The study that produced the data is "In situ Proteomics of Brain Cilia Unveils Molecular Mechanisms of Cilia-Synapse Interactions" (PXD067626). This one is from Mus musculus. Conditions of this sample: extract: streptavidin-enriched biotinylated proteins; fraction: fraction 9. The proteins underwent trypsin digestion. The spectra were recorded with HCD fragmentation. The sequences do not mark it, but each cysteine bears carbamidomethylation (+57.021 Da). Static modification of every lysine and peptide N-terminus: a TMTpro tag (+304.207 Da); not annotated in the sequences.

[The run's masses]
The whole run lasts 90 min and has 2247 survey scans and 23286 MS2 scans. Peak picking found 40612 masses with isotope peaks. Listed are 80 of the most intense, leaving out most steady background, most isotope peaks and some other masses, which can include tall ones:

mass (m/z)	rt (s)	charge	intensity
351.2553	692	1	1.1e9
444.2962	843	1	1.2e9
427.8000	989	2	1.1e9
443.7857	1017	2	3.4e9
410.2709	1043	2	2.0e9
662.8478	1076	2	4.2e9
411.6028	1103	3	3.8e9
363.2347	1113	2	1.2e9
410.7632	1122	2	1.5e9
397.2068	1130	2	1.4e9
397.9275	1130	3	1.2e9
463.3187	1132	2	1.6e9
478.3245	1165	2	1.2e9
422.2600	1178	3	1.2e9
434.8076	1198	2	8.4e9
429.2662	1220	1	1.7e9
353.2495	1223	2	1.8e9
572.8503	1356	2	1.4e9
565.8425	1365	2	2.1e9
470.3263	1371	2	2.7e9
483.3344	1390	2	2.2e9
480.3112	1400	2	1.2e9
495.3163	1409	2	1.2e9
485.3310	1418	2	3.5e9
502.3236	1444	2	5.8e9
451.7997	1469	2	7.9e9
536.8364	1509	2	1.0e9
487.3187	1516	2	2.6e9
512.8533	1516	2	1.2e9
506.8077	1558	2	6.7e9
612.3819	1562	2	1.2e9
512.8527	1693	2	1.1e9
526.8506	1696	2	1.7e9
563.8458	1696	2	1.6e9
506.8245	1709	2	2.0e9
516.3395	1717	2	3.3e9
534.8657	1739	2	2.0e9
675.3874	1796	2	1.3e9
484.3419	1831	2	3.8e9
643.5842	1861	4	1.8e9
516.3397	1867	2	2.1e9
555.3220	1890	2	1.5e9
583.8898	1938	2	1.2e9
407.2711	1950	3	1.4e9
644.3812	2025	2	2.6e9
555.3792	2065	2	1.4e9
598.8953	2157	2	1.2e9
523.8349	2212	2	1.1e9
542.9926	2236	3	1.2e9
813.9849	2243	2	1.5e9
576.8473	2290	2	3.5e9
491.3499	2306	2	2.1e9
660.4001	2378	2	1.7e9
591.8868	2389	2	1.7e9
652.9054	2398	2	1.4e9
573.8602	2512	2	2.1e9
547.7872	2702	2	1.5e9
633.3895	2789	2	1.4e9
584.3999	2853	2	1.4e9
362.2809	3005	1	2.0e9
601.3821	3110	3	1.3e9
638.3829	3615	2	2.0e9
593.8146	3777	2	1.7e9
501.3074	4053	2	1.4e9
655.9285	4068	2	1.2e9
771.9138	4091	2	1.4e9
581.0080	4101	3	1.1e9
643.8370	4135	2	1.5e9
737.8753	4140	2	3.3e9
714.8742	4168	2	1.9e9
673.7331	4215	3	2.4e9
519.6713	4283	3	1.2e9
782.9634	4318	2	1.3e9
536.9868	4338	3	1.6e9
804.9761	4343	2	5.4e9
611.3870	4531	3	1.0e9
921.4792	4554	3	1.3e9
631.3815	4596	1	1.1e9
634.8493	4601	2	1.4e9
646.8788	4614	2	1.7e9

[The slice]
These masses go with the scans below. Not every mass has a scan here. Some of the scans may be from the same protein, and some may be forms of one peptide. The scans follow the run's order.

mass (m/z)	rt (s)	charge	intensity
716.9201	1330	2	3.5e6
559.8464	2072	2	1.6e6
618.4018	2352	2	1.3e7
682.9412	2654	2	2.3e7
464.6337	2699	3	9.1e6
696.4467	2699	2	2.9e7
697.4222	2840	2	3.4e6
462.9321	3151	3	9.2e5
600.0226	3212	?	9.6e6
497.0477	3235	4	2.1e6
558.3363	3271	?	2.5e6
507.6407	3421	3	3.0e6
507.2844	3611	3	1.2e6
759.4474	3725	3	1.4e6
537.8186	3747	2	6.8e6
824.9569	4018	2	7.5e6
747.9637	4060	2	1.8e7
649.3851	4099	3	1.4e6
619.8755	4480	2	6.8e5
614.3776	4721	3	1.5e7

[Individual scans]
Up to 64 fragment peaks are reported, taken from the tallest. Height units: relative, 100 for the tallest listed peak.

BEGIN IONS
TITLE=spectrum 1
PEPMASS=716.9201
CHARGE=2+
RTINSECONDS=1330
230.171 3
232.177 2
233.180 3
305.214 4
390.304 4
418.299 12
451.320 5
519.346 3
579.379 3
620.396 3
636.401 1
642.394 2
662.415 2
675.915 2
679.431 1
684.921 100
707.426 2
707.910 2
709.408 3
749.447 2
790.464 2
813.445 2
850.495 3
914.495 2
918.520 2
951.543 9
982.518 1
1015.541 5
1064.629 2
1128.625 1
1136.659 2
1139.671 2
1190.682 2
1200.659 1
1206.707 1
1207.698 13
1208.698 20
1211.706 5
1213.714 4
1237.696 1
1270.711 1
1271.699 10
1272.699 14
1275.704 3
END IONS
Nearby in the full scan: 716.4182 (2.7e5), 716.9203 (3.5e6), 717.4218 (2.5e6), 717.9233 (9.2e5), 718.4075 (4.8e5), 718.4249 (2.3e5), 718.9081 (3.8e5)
Best hit: ITTSM[Oxidation]QK, 99%
Protein: Cullin-2 (Cul2, Q9D4H8)
Assigned peaks: 684.921 [precursor-CH4SO^2+], 418.299 [b1], 951.543 [y6-CH4SO], 1015.541 [y6], 451.320 [y1], 305.214 [cleaved tag], 390.304 [a1], 620.396 [b3], 519.346 [b2], 579.379 [y2], 850.495 [y5-CH4SO], 707.426 [b4], 914.495 [y5], 749.447 [y4-CH4SO], 918.520 [b6-CH4SO], 662.415 [y3-CH4SO], 707.910 [precursor-H2O^2+], 790.464 [b5-CH4SO], 813.445 [y4], 982.518 [b6], 679.431 [a4]

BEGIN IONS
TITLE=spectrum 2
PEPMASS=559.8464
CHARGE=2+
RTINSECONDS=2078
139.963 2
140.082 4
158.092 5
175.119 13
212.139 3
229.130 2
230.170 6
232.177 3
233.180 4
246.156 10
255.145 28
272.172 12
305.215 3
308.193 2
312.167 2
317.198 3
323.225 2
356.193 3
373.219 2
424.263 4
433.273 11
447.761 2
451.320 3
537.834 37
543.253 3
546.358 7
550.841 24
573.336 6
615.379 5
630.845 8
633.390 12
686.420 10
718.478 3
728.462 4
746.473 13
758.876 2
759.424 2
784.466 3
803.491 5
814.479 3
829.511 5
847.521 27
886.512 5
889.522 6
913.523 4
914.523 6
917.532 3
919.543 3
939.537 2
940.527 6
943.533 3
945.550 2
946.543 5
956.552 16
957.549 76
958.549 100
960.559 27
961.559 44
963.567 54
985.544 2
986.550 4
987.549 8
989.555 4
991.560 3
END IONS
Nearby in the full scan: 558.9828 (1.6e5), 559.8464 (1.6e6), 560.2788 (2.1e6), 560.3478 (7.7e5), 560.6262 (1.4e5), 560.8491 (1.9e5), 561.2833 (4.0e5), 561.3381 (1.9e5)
Best hit: QLSLTPR, 99%
Protein: Large ribosomal subunit protein mL39 (Mrpl39, Q9JKF7)
Assigned peaks: 255.145 [y2-NH3], 847.521 [b5], 550.841 [precursor-H2O^2+], 746.473 [b4], 175.119 [y1], 272.172 [y2], 633.390 [b3], 433.273 [b1], 686.420 [y6], 546.358 [b2], 573.336 [y5], 158.092 [y1-NH3], 829.511 [b5-H2O], 615.379 [b3-H2O], 728.462 [b4-H2O], 356.193 [y3-NH3], 718.478 [a4], 305.215 [cleaved tag], 373.219 [y3]

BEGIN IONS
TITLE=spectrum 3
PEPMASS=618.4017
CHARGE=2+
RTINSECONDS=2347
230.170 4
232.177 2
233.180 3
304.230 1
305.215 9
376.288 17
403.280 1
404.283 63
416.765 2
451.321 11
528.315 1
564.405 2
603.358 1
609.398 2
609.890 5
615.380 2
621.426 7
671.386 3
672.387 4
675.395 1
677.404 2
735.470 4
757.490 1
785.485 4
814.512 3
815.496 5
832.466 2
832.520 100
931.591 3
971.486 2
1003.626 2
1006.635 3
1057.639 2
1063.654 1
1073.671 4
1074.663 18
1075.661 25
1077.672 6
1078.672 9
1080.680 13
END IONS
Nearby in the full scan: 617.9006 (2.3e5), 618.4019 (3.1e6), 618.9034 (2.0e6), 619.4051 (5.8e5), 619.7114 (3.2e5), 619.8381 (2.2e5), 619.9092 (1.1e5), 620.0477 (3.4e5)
Best hit: VPGGGLK, 90% or VPGGGIK, 5%
Protein: Eukaryotic translation initiation factor 3 subunit J-A (Eif3j1, Q3UGC7) (or a close relative)
Assigned peaks, assuming the first: 832.520 [y6], 404.283 [b1], 376.288 [a1], 451.321 [y1], 305.215 [cleaved tag], 621.426 [y3], 609.890 [precursor-NH3^2+], 815.496 [y6-NH3], 785.485 [b6], 735.470 [y5], 564.405 [y2], 615.380 [b4], 416.765 [y6^2+], 609.398 [precursor-H2O^2+], 757.490 [a6]

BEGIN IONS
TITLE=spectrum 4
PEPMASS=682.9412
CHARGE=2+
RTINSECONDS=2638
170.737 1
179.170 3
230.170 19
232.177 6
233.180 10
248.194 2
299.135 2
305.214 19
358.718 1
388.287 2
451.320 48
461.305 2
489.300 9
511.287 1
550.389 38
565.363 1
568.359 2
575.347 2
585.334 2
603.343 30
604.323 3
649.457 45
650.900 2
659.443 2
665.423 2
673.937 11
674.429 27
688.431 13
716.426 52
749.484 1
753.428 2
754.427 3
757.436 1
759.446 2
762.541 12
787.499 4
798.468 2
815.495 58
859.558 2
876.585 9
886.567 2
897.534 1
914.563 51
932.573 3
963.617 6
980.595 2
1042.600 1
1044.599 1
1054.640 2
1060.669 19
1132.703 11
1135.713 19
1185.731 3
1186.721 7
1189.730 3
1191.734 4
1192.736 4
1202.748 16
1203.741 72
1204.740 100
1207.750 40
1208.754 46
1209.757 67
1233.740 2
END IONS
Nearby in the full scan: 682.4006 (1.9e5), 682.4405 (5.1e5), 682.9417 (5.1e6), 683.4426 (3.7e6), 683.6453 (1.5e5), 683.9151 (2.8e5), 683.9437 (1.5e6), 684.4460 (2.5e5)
Best hit: PSNIVVK, 99%
Protein: Mitogen-activated protein kinase 8 (Mapk8, Q91Y86) (or a close relative)
Assigned peaks: 815.495 [b5], 716.426 [b4], 914.563 [b6], 451.320 [y1], 649.457 [y3], 550.389 [y2], 603.343 [b3], 674.429 [precursor-NH3^2+], 305.214 [cleaved tag], 688.431 [a4], 762.541 [y4], 673.937 [precursor-H2O^2+], 489.300 [b2], 876.585 [y5], 963.617 [y6], 787.499 [a5], 886.567 [a6], 585.334 [b3-H2O], 575.347 [a3], 461.305 [a2], 798.468 [b5-NH3], 859.558 [y5-NH3], 897.534 [b6-NH3]

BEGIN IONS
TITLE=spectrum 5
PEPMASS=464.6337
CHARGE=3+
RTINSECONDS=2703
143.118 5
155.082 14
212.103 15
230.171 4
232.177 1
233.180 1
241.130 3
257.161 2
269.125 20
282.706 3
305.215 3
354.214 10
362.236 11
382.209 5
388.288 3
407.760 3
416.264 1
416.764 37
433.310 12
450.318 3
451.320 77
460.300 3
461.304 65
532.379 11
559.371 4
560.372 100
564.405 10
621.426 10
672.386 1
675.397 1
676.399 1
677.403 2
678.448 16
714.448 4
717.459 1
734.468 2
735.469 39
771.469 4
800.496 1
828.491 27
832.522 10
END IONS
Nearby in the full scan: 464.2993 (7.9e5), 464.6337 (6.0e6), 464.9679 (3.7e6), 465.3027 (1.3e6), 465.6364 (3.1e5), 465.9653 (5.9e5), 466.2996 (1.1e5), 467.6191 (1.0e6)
Compared with scan 3, this peptide measures about 156.09 Da heavier. Shared peaks include that scan's y1, y2, y3, y5, y6 and y6^2+. Moved by the same mass: that scan's b1 to 560.372 (b3 here), b4 to 771.469 (b6 here).
Best hit: GVVPGGGLK, 99%
Protein: Eukaryotic translation initiation factor 3 subunit J-A (Eif3j1, Q3UGC7) (or a close relative)
Assigned peaks: 560.372 [b3], 451.320 [y1], 461.304 [b2], 735.469 [y5], 416.764 [y6^2+], 828.491 [b7], 269.125 [PGGG internal], 678.448 [y4], 212.103 [PGG internal], 155.082 [PG internal], 433.310 [a2], 362.236 [b1], 532.379 [a3], 621.426 [y3], 564.405 [y2], 832.522 [y6], 382.209 [PGGGL internal], 714.448 [b5], 771.469 [b6], 305.215 [cleaved tag], 282.706 [y2^2+], 800.496 [a7]

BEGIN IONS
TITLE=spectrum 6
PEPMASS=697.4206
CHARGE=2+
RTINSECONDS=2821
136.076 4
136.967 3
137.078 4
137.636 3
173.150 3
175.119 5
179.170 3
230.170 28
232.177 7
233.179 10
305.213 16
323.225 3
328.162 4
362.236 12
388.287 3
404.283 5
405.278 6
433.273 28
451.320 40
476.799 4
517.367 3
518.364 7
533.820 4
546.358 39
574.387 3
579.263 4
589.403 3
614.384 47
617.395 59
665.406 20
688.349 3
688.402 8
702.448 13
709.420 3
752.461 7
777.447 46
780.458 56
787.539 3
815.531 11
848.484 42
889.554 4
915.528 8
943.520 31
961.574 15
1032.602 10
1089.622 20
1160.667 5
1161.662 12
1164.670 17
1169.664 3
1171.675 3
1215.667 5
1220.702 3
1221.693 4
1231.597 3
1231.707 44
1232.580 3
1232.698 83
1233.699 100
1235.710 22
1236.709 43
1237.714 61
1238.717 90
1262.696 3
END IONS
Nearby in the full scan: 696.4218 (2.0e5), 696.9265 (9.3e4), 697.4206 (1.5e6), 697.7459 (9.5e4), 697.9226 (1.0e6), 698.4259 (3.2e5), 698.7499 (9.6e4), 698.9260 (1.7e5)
Best hit: GALAYYK, 99%
Protein: RNA polymerase-associated protein CTR9 homolog (Ctr9, Q62018)
Assigned peaks: 617.395 [b4], 780.458 [b5], 614.384 [y2], 777.447 [y3], 848.484 [y4], 451.320 [y1], 546.358 [b3], 943.520 [b6], 433.273 [b2], 305.213 [cleaved tag], 961.574 [y5], 362.236 [b1], 1032.602 [y6], 915.528 [a6], 752.461 [a5], 518.364 [a3], 405.278 [a2], 136.076 [immonium Y], 589.403 [a4]

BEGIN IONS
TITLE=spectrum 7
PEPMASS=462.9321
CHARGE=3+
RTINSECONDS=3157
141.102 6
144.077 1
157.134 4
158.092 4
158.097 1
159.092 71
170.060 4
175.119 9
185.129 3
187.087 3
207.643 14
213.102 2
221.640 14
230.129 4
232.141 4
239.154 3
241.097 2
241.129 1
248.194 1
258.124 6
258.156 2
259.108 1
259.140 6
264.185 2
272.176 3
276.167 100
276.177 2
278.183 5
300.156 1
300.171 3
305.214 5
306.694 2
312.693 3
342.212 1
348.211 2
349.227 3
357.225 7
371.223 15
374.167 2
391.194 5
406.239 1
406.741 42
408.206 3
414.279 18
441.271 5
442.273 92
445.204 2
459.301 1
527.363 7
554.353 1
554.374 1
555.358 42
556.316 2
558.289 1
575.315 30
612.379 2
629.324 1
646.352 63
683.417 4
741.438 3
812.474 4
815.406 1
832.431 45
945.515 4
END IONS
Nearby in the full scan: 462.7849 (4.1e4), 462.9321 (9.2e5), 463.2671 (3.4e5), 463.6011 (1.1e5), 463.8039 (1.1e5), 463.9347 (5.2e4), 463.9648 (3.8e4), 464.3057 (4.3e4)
Best hit: HIWALADTR, 99%
Protein: Epidermal growth factor receptor substrate 15-like 1 (Eps15l1, Q60902)
Assigned peaks: 276.167 [y2], 442.273 [b1], 159.092 [immonium W], 646.352 [y6], 832.431 [y7], 406.741 [b4^2+], 555.358 [b2], 575.315 [y5], 414.279 [a1], 371.223 [b3^2+], 221.640 [b1^2+], 175.119 [y1], 527.363 [a2], 258.124 [WA internal], 259.140 [y2-NH3], 391.194 [y3], 278.183 [b2^2+], 305.214 [cleaved tag], 157.134 [AL-CO internal], 230.129 [WA-CO internal], 945.515 [y8], 158.092 [y1-NH3], 812.474 [b4], 185.129 [AL internal], 272.176 [IW-CO internal], 300.171 [IW internal], 408.206 [y7-NH3^2+], 741.438 [b3], 374.167 [y3-NH3], 556.316 [b7^2+], 258.156 [y2-H2O], 445.204 [y4-NH3], 300.156 [LAD internal], 558.289 [y5-NH3], 629.324 [y6-NH3], 815.406 [y7-NH3]

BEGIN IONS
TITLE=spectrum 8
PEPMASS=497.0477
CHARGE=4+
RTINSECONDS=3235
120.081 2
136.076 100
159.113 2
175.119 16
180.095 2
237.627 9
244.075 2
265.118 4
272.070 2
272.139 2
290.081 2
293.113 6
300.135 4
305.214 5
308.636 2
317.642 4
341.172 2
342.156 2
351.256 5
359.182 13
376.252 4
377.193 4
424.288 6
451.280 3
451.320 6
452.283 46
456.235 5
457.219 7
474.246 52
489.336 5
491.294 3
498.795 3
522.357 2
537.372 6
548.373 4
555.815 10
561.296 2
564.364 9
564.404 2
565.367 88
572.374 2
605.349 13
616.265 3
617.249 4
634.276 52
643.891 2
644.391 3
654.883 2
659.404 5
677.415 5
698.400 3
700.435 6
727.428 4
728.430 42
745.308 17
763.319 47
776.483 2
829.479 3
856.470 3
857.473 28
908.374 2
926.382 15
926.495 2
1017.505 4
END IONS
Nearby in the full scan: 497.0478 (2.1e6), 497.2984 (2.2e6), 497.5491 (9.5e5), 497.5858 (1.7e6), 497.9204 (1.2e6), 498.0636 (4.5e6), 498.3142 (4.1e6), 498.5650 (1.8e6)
Best hit: ALTSVVNYREPK, 99%
Protein: Cullin-2 (Cul2, Q9D4H8)
Assigned peaks: 136.076 [immonium Y], 605.349 [y7^2+], 555.815 [y6^2+], 451.320 [y1], 659.404 [b4-H2O], 489.336 [b2], 305.214 [cleaved tag], 677.415 [b4], 376.252 [b1], 548.373 [y2], 698.400 [y9^2+], 498.795 [y5^2+], 572.374 [b3-H2O], 654.883 [b9^2+], 776.483 [b5]

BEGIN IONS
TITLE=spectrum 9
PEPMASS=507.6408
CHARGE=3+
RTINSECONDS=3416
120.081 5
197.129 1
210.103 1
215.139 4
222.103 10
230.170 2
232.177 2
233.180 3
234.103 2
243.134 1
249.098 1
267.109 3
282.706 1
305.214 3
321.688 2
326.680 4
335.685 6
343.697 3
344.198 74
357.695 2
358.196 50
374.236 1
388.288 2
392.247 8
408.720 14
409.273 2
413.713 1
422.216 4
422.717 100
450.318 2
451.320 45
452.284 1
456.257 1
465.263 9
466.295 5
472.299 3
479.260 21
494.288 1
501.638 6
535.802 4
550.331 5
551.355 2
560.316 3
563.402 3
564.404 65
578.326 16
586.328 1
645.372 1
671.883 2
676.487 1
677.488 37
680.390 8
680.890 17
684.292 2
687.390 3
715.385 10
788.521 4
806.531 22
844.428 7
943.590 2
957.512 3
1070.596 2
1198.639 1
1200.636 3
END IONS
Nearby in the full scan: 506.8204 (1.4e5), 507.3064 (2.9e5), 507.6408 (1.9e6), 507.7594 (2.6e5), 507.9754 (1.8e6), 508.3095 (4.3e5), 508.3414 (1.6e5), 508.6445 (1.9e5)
Best hit: SWHEILK, 99%
Protein: Brefeldin A-inhibited guanine nucleotide-exchange protein 1 (Arfgef1, G3X9K3) (or a close relative)
Assigned peaks: 422.717 [b4^2+], 564.404 [y2], 358.196 [b3^2+], 451.320 [y1], 677.488 [y3], 806.531 [y4], 479.260 [b5^2+], 578.326 [b2], 715.385 [b3], 392.247 [b1], 844.428 [b4], 501.638 [precursor-H2O^3+], 550.331 [a2], 215.139 [EI-CO internal], 535.802 [b6^2+], 788.521 [y4-H2O], 267.109 [HE internal], 472.299 [y5^2+], 305.214 [cleaved tag], 687.390 [a3], 560.316 [b2-H2O], 957.512 [b5], 1070.596 [b6], 943.590 [y5], 249.098 [HE-H2O internal], 243.134 [EI internal], 282.706 [y2^2+], 413.713 [b4-H2O^2+]

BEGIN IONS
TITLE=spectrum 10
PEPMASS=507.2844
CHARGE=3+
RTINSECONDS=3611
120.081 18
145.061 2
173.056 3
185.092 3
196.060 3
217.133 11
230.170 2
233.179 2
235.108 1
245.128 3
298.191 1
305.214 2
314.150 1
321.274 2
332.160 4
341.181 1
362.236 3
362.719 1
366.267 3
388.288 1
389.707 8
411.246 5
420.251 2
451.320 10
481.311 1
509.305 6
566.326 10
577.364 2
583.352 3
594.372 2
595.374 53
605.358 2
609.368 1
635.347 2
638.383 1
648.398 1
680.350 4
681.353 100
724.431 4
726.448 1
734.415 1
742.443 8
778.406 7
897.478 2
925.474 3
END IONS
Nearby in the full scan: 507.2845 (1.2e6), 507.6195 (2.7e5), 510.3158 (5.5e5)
Best hit: GFGDPFSGK, 99%
Protein: Epidermal growth factor receptor substrate 15-like 1 (Eps15l1, Q60902)
Assigned peaks: 681.353 [b4], 595.374 [y3], 120.081 [immonium F], 217.133 [PF-CO internal], 566.326 [b3], 451.320 [y1], 742.443 [y4], 778.406 [b5], 509.305 [b2], 411.246 [y5-H2O^2+], 724.431 [y4-H2O], 332.160 [PFS internal], 245.128 [PF internal], 362.236 [b1], 925.474 [b6], 173.056 [GD internal], 145.061 [SG internal], 577.364 [y3-H2O], 420.251 [y5^2+], 305.214 [cleaved tag], 897.478 [a6], 298.191 [y3^2+], 362.719 [y4-H2O^2+], 314.150 [PFS-H2O internal], 235.108 [FS internal], 481.311 [a2]

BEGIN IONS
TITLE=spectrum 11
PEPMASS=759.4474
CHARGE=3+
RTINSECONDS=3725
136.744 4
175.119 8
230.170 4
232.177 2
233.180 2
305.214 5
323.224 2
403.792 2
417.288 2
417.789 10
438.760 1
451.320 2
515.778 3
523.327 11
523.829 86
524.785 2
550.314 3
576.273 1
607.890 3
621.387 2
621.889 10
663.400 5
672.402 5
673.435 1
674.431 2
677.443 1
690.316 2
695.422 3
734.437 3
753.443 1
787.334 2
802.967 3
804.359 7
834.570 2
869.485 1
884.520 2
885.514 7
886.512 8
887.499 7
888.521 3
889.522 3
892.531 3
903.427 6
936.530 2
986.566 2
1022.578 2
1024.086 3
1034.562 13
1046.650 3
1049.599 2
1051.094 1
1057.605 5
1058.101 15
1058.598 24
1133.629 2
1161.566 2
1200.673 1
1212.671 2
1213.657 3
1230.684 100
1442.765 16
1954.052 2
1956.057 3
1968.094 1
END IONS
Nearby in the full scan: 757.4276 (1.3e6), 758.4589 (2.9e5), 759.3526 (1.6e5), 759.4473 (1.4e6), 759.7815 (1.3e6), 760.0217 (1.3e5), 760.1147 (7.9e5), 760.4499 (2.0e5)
Best hit: PKPDPVFQSPSTVLR, 99%
Protein: Eukaryotic translation initiation factor 4 gamma 3 (Eif4g3, Q80XI3)
Assigned peaks: 1230.684 [y11], 523.829 [b4^2+], 1442.765 [y13], 1034.562 [y9], 417.789 [b2^2+], 621.889 [b6^2+], 175.119 [y1], 887.499 [y8], 672.402 [y6], 305.214 [cleaved tag], 695.422 [b7^2+], 802.967 [b9^2+], 1213.657 [y11-NH3], 1046.650 [b4], 834.570 [b2], 1133.629 [y10], 936.530 [b12-H2O^2+], 1212.671 [y11-H2O], 753.443 [precursor-H2O^3+], 869.485 [y8-H2O]

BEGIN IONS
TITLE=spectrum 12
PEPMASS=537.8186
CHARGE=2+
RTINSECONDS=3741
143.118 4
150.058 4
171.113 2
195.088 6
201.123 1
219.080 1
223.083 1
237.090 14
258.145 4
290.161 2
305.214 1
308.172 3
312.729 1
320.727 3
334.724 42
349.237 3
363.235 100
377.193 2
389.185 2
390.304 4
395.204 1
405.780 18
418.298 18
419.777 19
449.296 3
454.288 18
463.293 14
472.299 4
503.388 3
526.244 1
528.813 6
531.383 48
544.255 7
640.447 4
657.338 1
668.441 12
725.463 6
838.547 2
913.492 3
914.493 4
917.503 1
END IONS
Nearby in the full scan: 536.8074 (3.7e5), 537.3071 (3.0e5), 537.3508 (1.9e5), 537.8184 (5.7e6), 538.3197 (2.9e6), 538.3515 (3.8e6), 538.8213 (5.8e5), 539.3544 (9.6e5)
Best hit: LIHGLSM, 98%
Protein: Cullin-2 (Cul2, Q9D4H8)
Assigned peaks: 363.235 [b4^2+], 531.383 [b2], 419.777 [b5^2+], 454.288 [b6-H2O^2+], 418.298 [b1], 237.090 [y2], 463.293 [b6^2+], 668.441 [b3], 544.255 [y5], 725.463 [b4], 195.088 [HG internal], 528.813 [precursor-H2O^2+], 640.447 [a3], 258.145 [GLS internal], 390.304 [a1], 150.058 [y1], 143.118 [GL-CO internal], 308.172 [IHG internal], 503.388 [a2], 389.185 [y4-H2O], 171.113 [GL internal], 838.547 [b5], 201.123 [LS internal], 657.338 [y6], 219.080 [y2-H2O], 395.204 [HGLS internal], 526.244 [y5-H2O], 305.214 [cleaved tag]

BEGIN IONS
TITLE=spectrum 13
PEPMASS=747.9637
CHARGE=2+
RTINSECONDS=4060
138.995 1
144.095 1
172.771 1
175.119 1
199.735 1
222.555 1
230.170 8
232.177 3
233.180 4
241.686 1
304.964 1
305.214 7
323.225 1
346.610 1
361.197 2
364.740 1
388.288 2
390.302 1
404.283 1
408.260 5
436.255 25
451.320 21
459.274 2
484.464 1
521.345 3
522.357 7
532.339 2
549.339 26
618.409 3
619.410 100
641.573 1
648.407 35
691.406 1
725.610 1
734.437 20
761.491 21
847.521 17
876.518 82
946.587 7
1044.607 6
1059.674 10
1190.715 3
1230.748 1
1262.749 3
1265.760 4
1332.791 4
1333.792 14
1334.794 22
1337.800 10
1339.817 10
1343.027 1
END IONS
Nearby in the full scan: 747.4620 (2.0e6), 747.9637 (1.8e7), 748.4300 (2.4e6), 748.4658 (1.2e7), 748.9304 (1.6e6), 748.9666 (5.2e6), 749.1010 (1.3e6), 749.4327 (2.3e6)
Best hit: MLVIDPAK, 99%
Protein: a variant or close relative of Mitogen-activated protein kinase 8 (Mapk8, Q91Y86)
Assigned peaks: 619.410 [y3], 876.518 [b5], 648.407 [b3], 549.339 [b2], 436.255 [b1], 451.320 [y1], 761.491 [b4], 734.437 [y4], 847.521 [y5], 1059.674 [y7], 522.357 [y2], 946.587 [y6], 305.214 [cleaved tag], 1044.607 [b7], 408.260 [a1], 521.345 [a2]

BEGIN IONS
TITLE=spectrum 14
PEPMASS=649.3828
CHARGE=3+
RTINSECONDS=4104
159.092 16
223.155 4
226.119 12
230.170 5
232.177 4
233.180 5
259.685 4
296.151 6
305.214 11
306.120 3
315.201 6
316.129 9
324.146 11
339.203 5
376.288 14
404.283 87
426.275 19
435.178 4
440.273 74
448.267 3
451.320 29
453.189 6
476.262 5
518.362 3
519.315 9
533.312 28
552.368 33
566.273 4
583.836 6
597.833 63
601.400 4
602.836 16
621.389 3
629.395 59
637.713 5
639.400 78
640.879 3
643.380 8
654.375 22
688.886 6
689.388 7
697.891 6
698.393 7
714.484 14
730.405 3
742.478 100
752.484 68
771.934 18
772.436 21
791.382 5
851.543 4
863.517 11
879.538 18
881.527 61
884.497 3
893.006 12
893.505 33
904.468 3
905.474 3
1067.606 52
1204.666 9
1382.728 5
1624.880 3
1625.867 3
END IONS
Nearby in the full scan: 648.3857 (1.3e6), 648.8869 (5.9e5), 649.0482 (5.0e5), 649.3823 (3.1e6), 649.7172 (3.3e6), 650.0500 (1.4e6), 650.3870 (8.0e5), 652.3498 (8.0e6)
Best hit: VPQIHWELSTK, 99%
Protein: AarF domain-containing protein kinase 1 (Adck1, Q9D0L4)
Assigned peaks: 742.478 [b4], 404.283 [b1], 639.400 [y3], 440.273 [b5^2+], 752.484 [y4], 597.833 [b7^2+], 881.527 [y5], 629.395 [b3], 1067.606 [y6], 552.368 [y2], 451.320 [y1], 533.312 [b6^2+], 654.375 [b8^2+], 772.436 [y10^2+ isotope], 771.934 [y10^2+], 879.538 [b5], 159.092 [immonium W], 602.836 [y7^2+], 714.484 [a4], 376.288 [a1], 226.119 [PQ internal], 305.214 [cleaved tag], 324.146 [HW internal], 863.517 [y5-H2O], 316.129 [WE internal], 1204.666 [y7], 643.380 [precursor-H2O^3+], 689.388 [b9-H2O^2+ isotope], 698.393 [b9^2+ isotope], 296.151 [HW-CO internal], 688.886 [b9-H2O^2+], 453.189 [HWE internal], 697.891 [b9^2+], 339.203 [PQI internal], 476.262 [PQIH internal], 791.382 [PQIHWE internal], 435.178 [HWE-H2O internal], 601.400 [a3], 566.273 [IHWE internal], 851.543 [a5], 621.389 [y3-H2O]

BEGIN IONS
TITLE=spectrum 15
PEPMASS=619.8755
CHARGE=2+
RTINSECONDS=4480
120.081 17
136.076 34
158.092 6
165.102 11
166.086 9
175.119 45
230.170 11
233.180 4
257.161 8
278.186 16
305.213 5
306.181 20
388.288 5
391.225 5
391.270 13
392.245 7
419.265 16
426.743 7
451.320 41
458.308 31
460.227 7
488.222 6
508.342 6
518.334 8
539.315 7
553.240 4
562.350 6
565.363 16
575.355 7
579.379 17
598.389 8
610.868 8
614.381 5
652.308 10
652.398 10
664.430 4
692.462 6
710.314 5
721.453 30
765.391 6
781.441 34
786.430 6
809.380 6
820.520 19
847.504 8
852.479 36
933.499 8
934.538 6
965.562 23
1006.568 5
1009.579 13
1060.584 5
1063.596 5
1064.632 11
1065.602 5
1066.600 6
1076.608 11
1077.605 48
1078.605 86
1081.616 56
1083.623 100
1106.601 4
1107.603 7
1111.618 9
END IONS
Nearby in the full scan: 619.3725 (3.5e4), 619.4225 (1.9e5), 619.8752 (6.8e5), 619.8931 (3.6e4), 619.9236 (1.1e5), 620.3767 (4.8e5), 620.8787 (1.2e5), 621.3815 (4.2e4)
Best hit: SFLEALVR, 99%
Protein: Eukaryotic translation initiation factor 3 subunit J-A (Eif3j1, Q3UGC7) (or a close relative)
Assigned peaks: 175.119 [y1], 852.479 [b5], 781.441 [b4], 458.308 [y4], 965.562 [b6], 120.081 [immonium F], 1064.632 [b7], 652.398 [b3], 257.161 [y2-NH3], 610.868 [precursor-H2O^2+], 847.504 [y7], 539.315 [b2], 392.245 [b1], 158.092 [y1-NH3], 305.213 [cleaved tag]

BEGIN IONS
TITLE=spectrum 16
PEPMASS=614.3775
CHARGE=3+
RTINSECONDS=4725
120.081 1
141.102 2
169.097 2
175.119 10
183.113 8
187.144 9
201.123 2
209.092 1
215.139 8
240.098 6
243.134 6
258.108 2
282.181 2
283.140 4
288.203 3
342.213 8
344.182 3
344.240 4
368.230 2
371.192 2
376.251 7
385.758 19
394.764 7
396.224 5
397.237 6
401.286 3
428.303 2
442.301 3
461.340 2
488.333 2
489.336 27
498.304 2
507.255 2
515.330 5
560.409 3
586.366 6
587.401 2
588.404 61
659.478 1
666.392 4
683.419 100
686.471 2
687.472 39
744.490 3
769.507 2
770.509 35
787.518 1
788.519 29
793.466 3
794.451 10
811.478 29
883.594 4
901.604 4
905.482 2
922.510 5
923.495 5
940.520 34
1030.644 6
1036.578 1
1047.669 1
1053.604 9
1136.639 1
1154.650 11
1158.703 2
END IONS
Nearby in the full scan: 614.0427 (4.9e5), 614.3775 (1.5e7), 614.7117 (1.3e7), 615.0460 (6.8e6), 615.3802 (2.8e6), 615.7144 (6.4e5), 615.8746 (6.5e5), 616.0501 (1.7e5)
Best hit: ALVVTLEQPANLLR, 99%
Protein: Eukaryotic translation initiation factor 4 gamma 1 (Eif4g1, Q6NZJ6)
Assigned peaks: 683.419 [y6], 588.404 [b3], 687.472 [b4], 770.509 [b5-H2O], 940.520 [y8], 788.519 [b5], 811.478 [y7], 489.336 [b2], 1154.650 [y10], 794.451 [y7-NH3], 175.119 [y1], 187.144 [TL-CO internal], 1053.604 [y9], 342.213 [y6^2+], 183.113 [VT-H2O internal], 215.139 [TL internal], 376.251 [b1], 1030.644 [b7], 240.098 [EQ-H2O internal], 243.134 [LE internal], 586.366 [y5], 923.495 [y8-NH3], 922.510 [y8-H2O], 515.330 [y4], 396.224 [PANL internal], 666.392 [y6-NH3], 283.140 [PAN internal], 901.604 [b6], 883.594 [b6-H2O], 344.182 [TLE internal], 288.203 [y2], 560.409 [a3], 401.286 [y3], 258.108 [EQ internal], 1158.703 [b8], 201.123 [VT internal], 371.192 [LEQ internal], 169.097 [PA internal], 498.304 [y4-NH3], 141.102 [PA-CO internal], 461.340 [a2], 659.478 [a4], 1036.578 [y9-NH3], 1136.639 [y10-H2O]

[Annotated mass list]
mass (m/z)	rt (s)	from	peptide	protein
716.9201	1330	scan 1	ITTSM[Oxidation]QK	Cul2
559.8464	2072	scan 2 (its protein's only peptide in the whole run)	QLSLTPR	Mrpl39 (rests on one peptide)
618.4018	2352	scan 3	VPGGGLK	Eif3j1 (or a close relative)
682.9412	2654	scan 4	PSNIVVK	Mapk8 (or a close relative)
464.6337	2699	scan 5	GVVPGGGLK	Eif3j1 (or a close relative)
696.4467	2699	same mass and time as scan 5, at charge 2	GVVPGGGLK	Eif3j1 (or a close relative)
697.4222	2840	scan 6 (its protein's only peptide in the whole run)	GALAYYK	Ctr9 (rests on one peptide)
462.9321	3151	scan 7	HIWALADTR	Eps15l1
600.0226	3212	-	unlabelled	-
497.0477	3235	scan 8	ALTSVVNYREPK	Cul2
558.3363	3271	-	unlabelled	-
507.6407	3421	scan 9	SWHEILK	Arfgef1 (or a close relative)
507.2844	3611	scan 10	GFGDPFSGK	Eps15l1
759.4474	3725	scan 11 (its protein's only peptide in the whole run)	PKPDPVFQSPSTVLR	Eif4g3 (rests on one peptide)
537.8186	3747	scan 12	LIHGLSM	Cul2
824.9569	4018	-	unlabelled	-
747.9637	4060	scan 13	MLVIDPAK	a variant or close relative of Mapk8
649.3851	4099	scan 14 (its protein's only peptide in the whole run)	VPQIHWELSTK	Adck1 (rests on one peptide)
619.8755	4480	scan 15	SFLEALVR	Eif3j1 (or a close relative)
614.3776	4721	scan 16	ALVVTLEQPANLLR	Eif4g1

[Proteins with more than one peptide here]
- Scans 1, 8 and 12: 3 peptides of Cullin-2 (Cul2, Q9D4H8). These scans cover residues 371-382, 443-449 and 653-659 of its 745 residues.
- Scans 3, 5 and 15: 3 peptides of Eukaryotic translation initiation factor 3 subunit J-A (Eif3j1, Q3UGC7). These scans cover residues 181-188 and 228-236 of its 261 residues. Each could also come from a close relative.
- Scans 4 and 13: 2 peptides of Mitogen-activated protein kinase 8 (Mapk8, Q91Y86) or of its close relatives.
- Scans 7 and 10: 2 peptides of Epidermal growth factor receptor substrate 15-like 1 (Eps15l1, Q60902). These scans cover residues 313-321 and 828-836 of its 907 residues.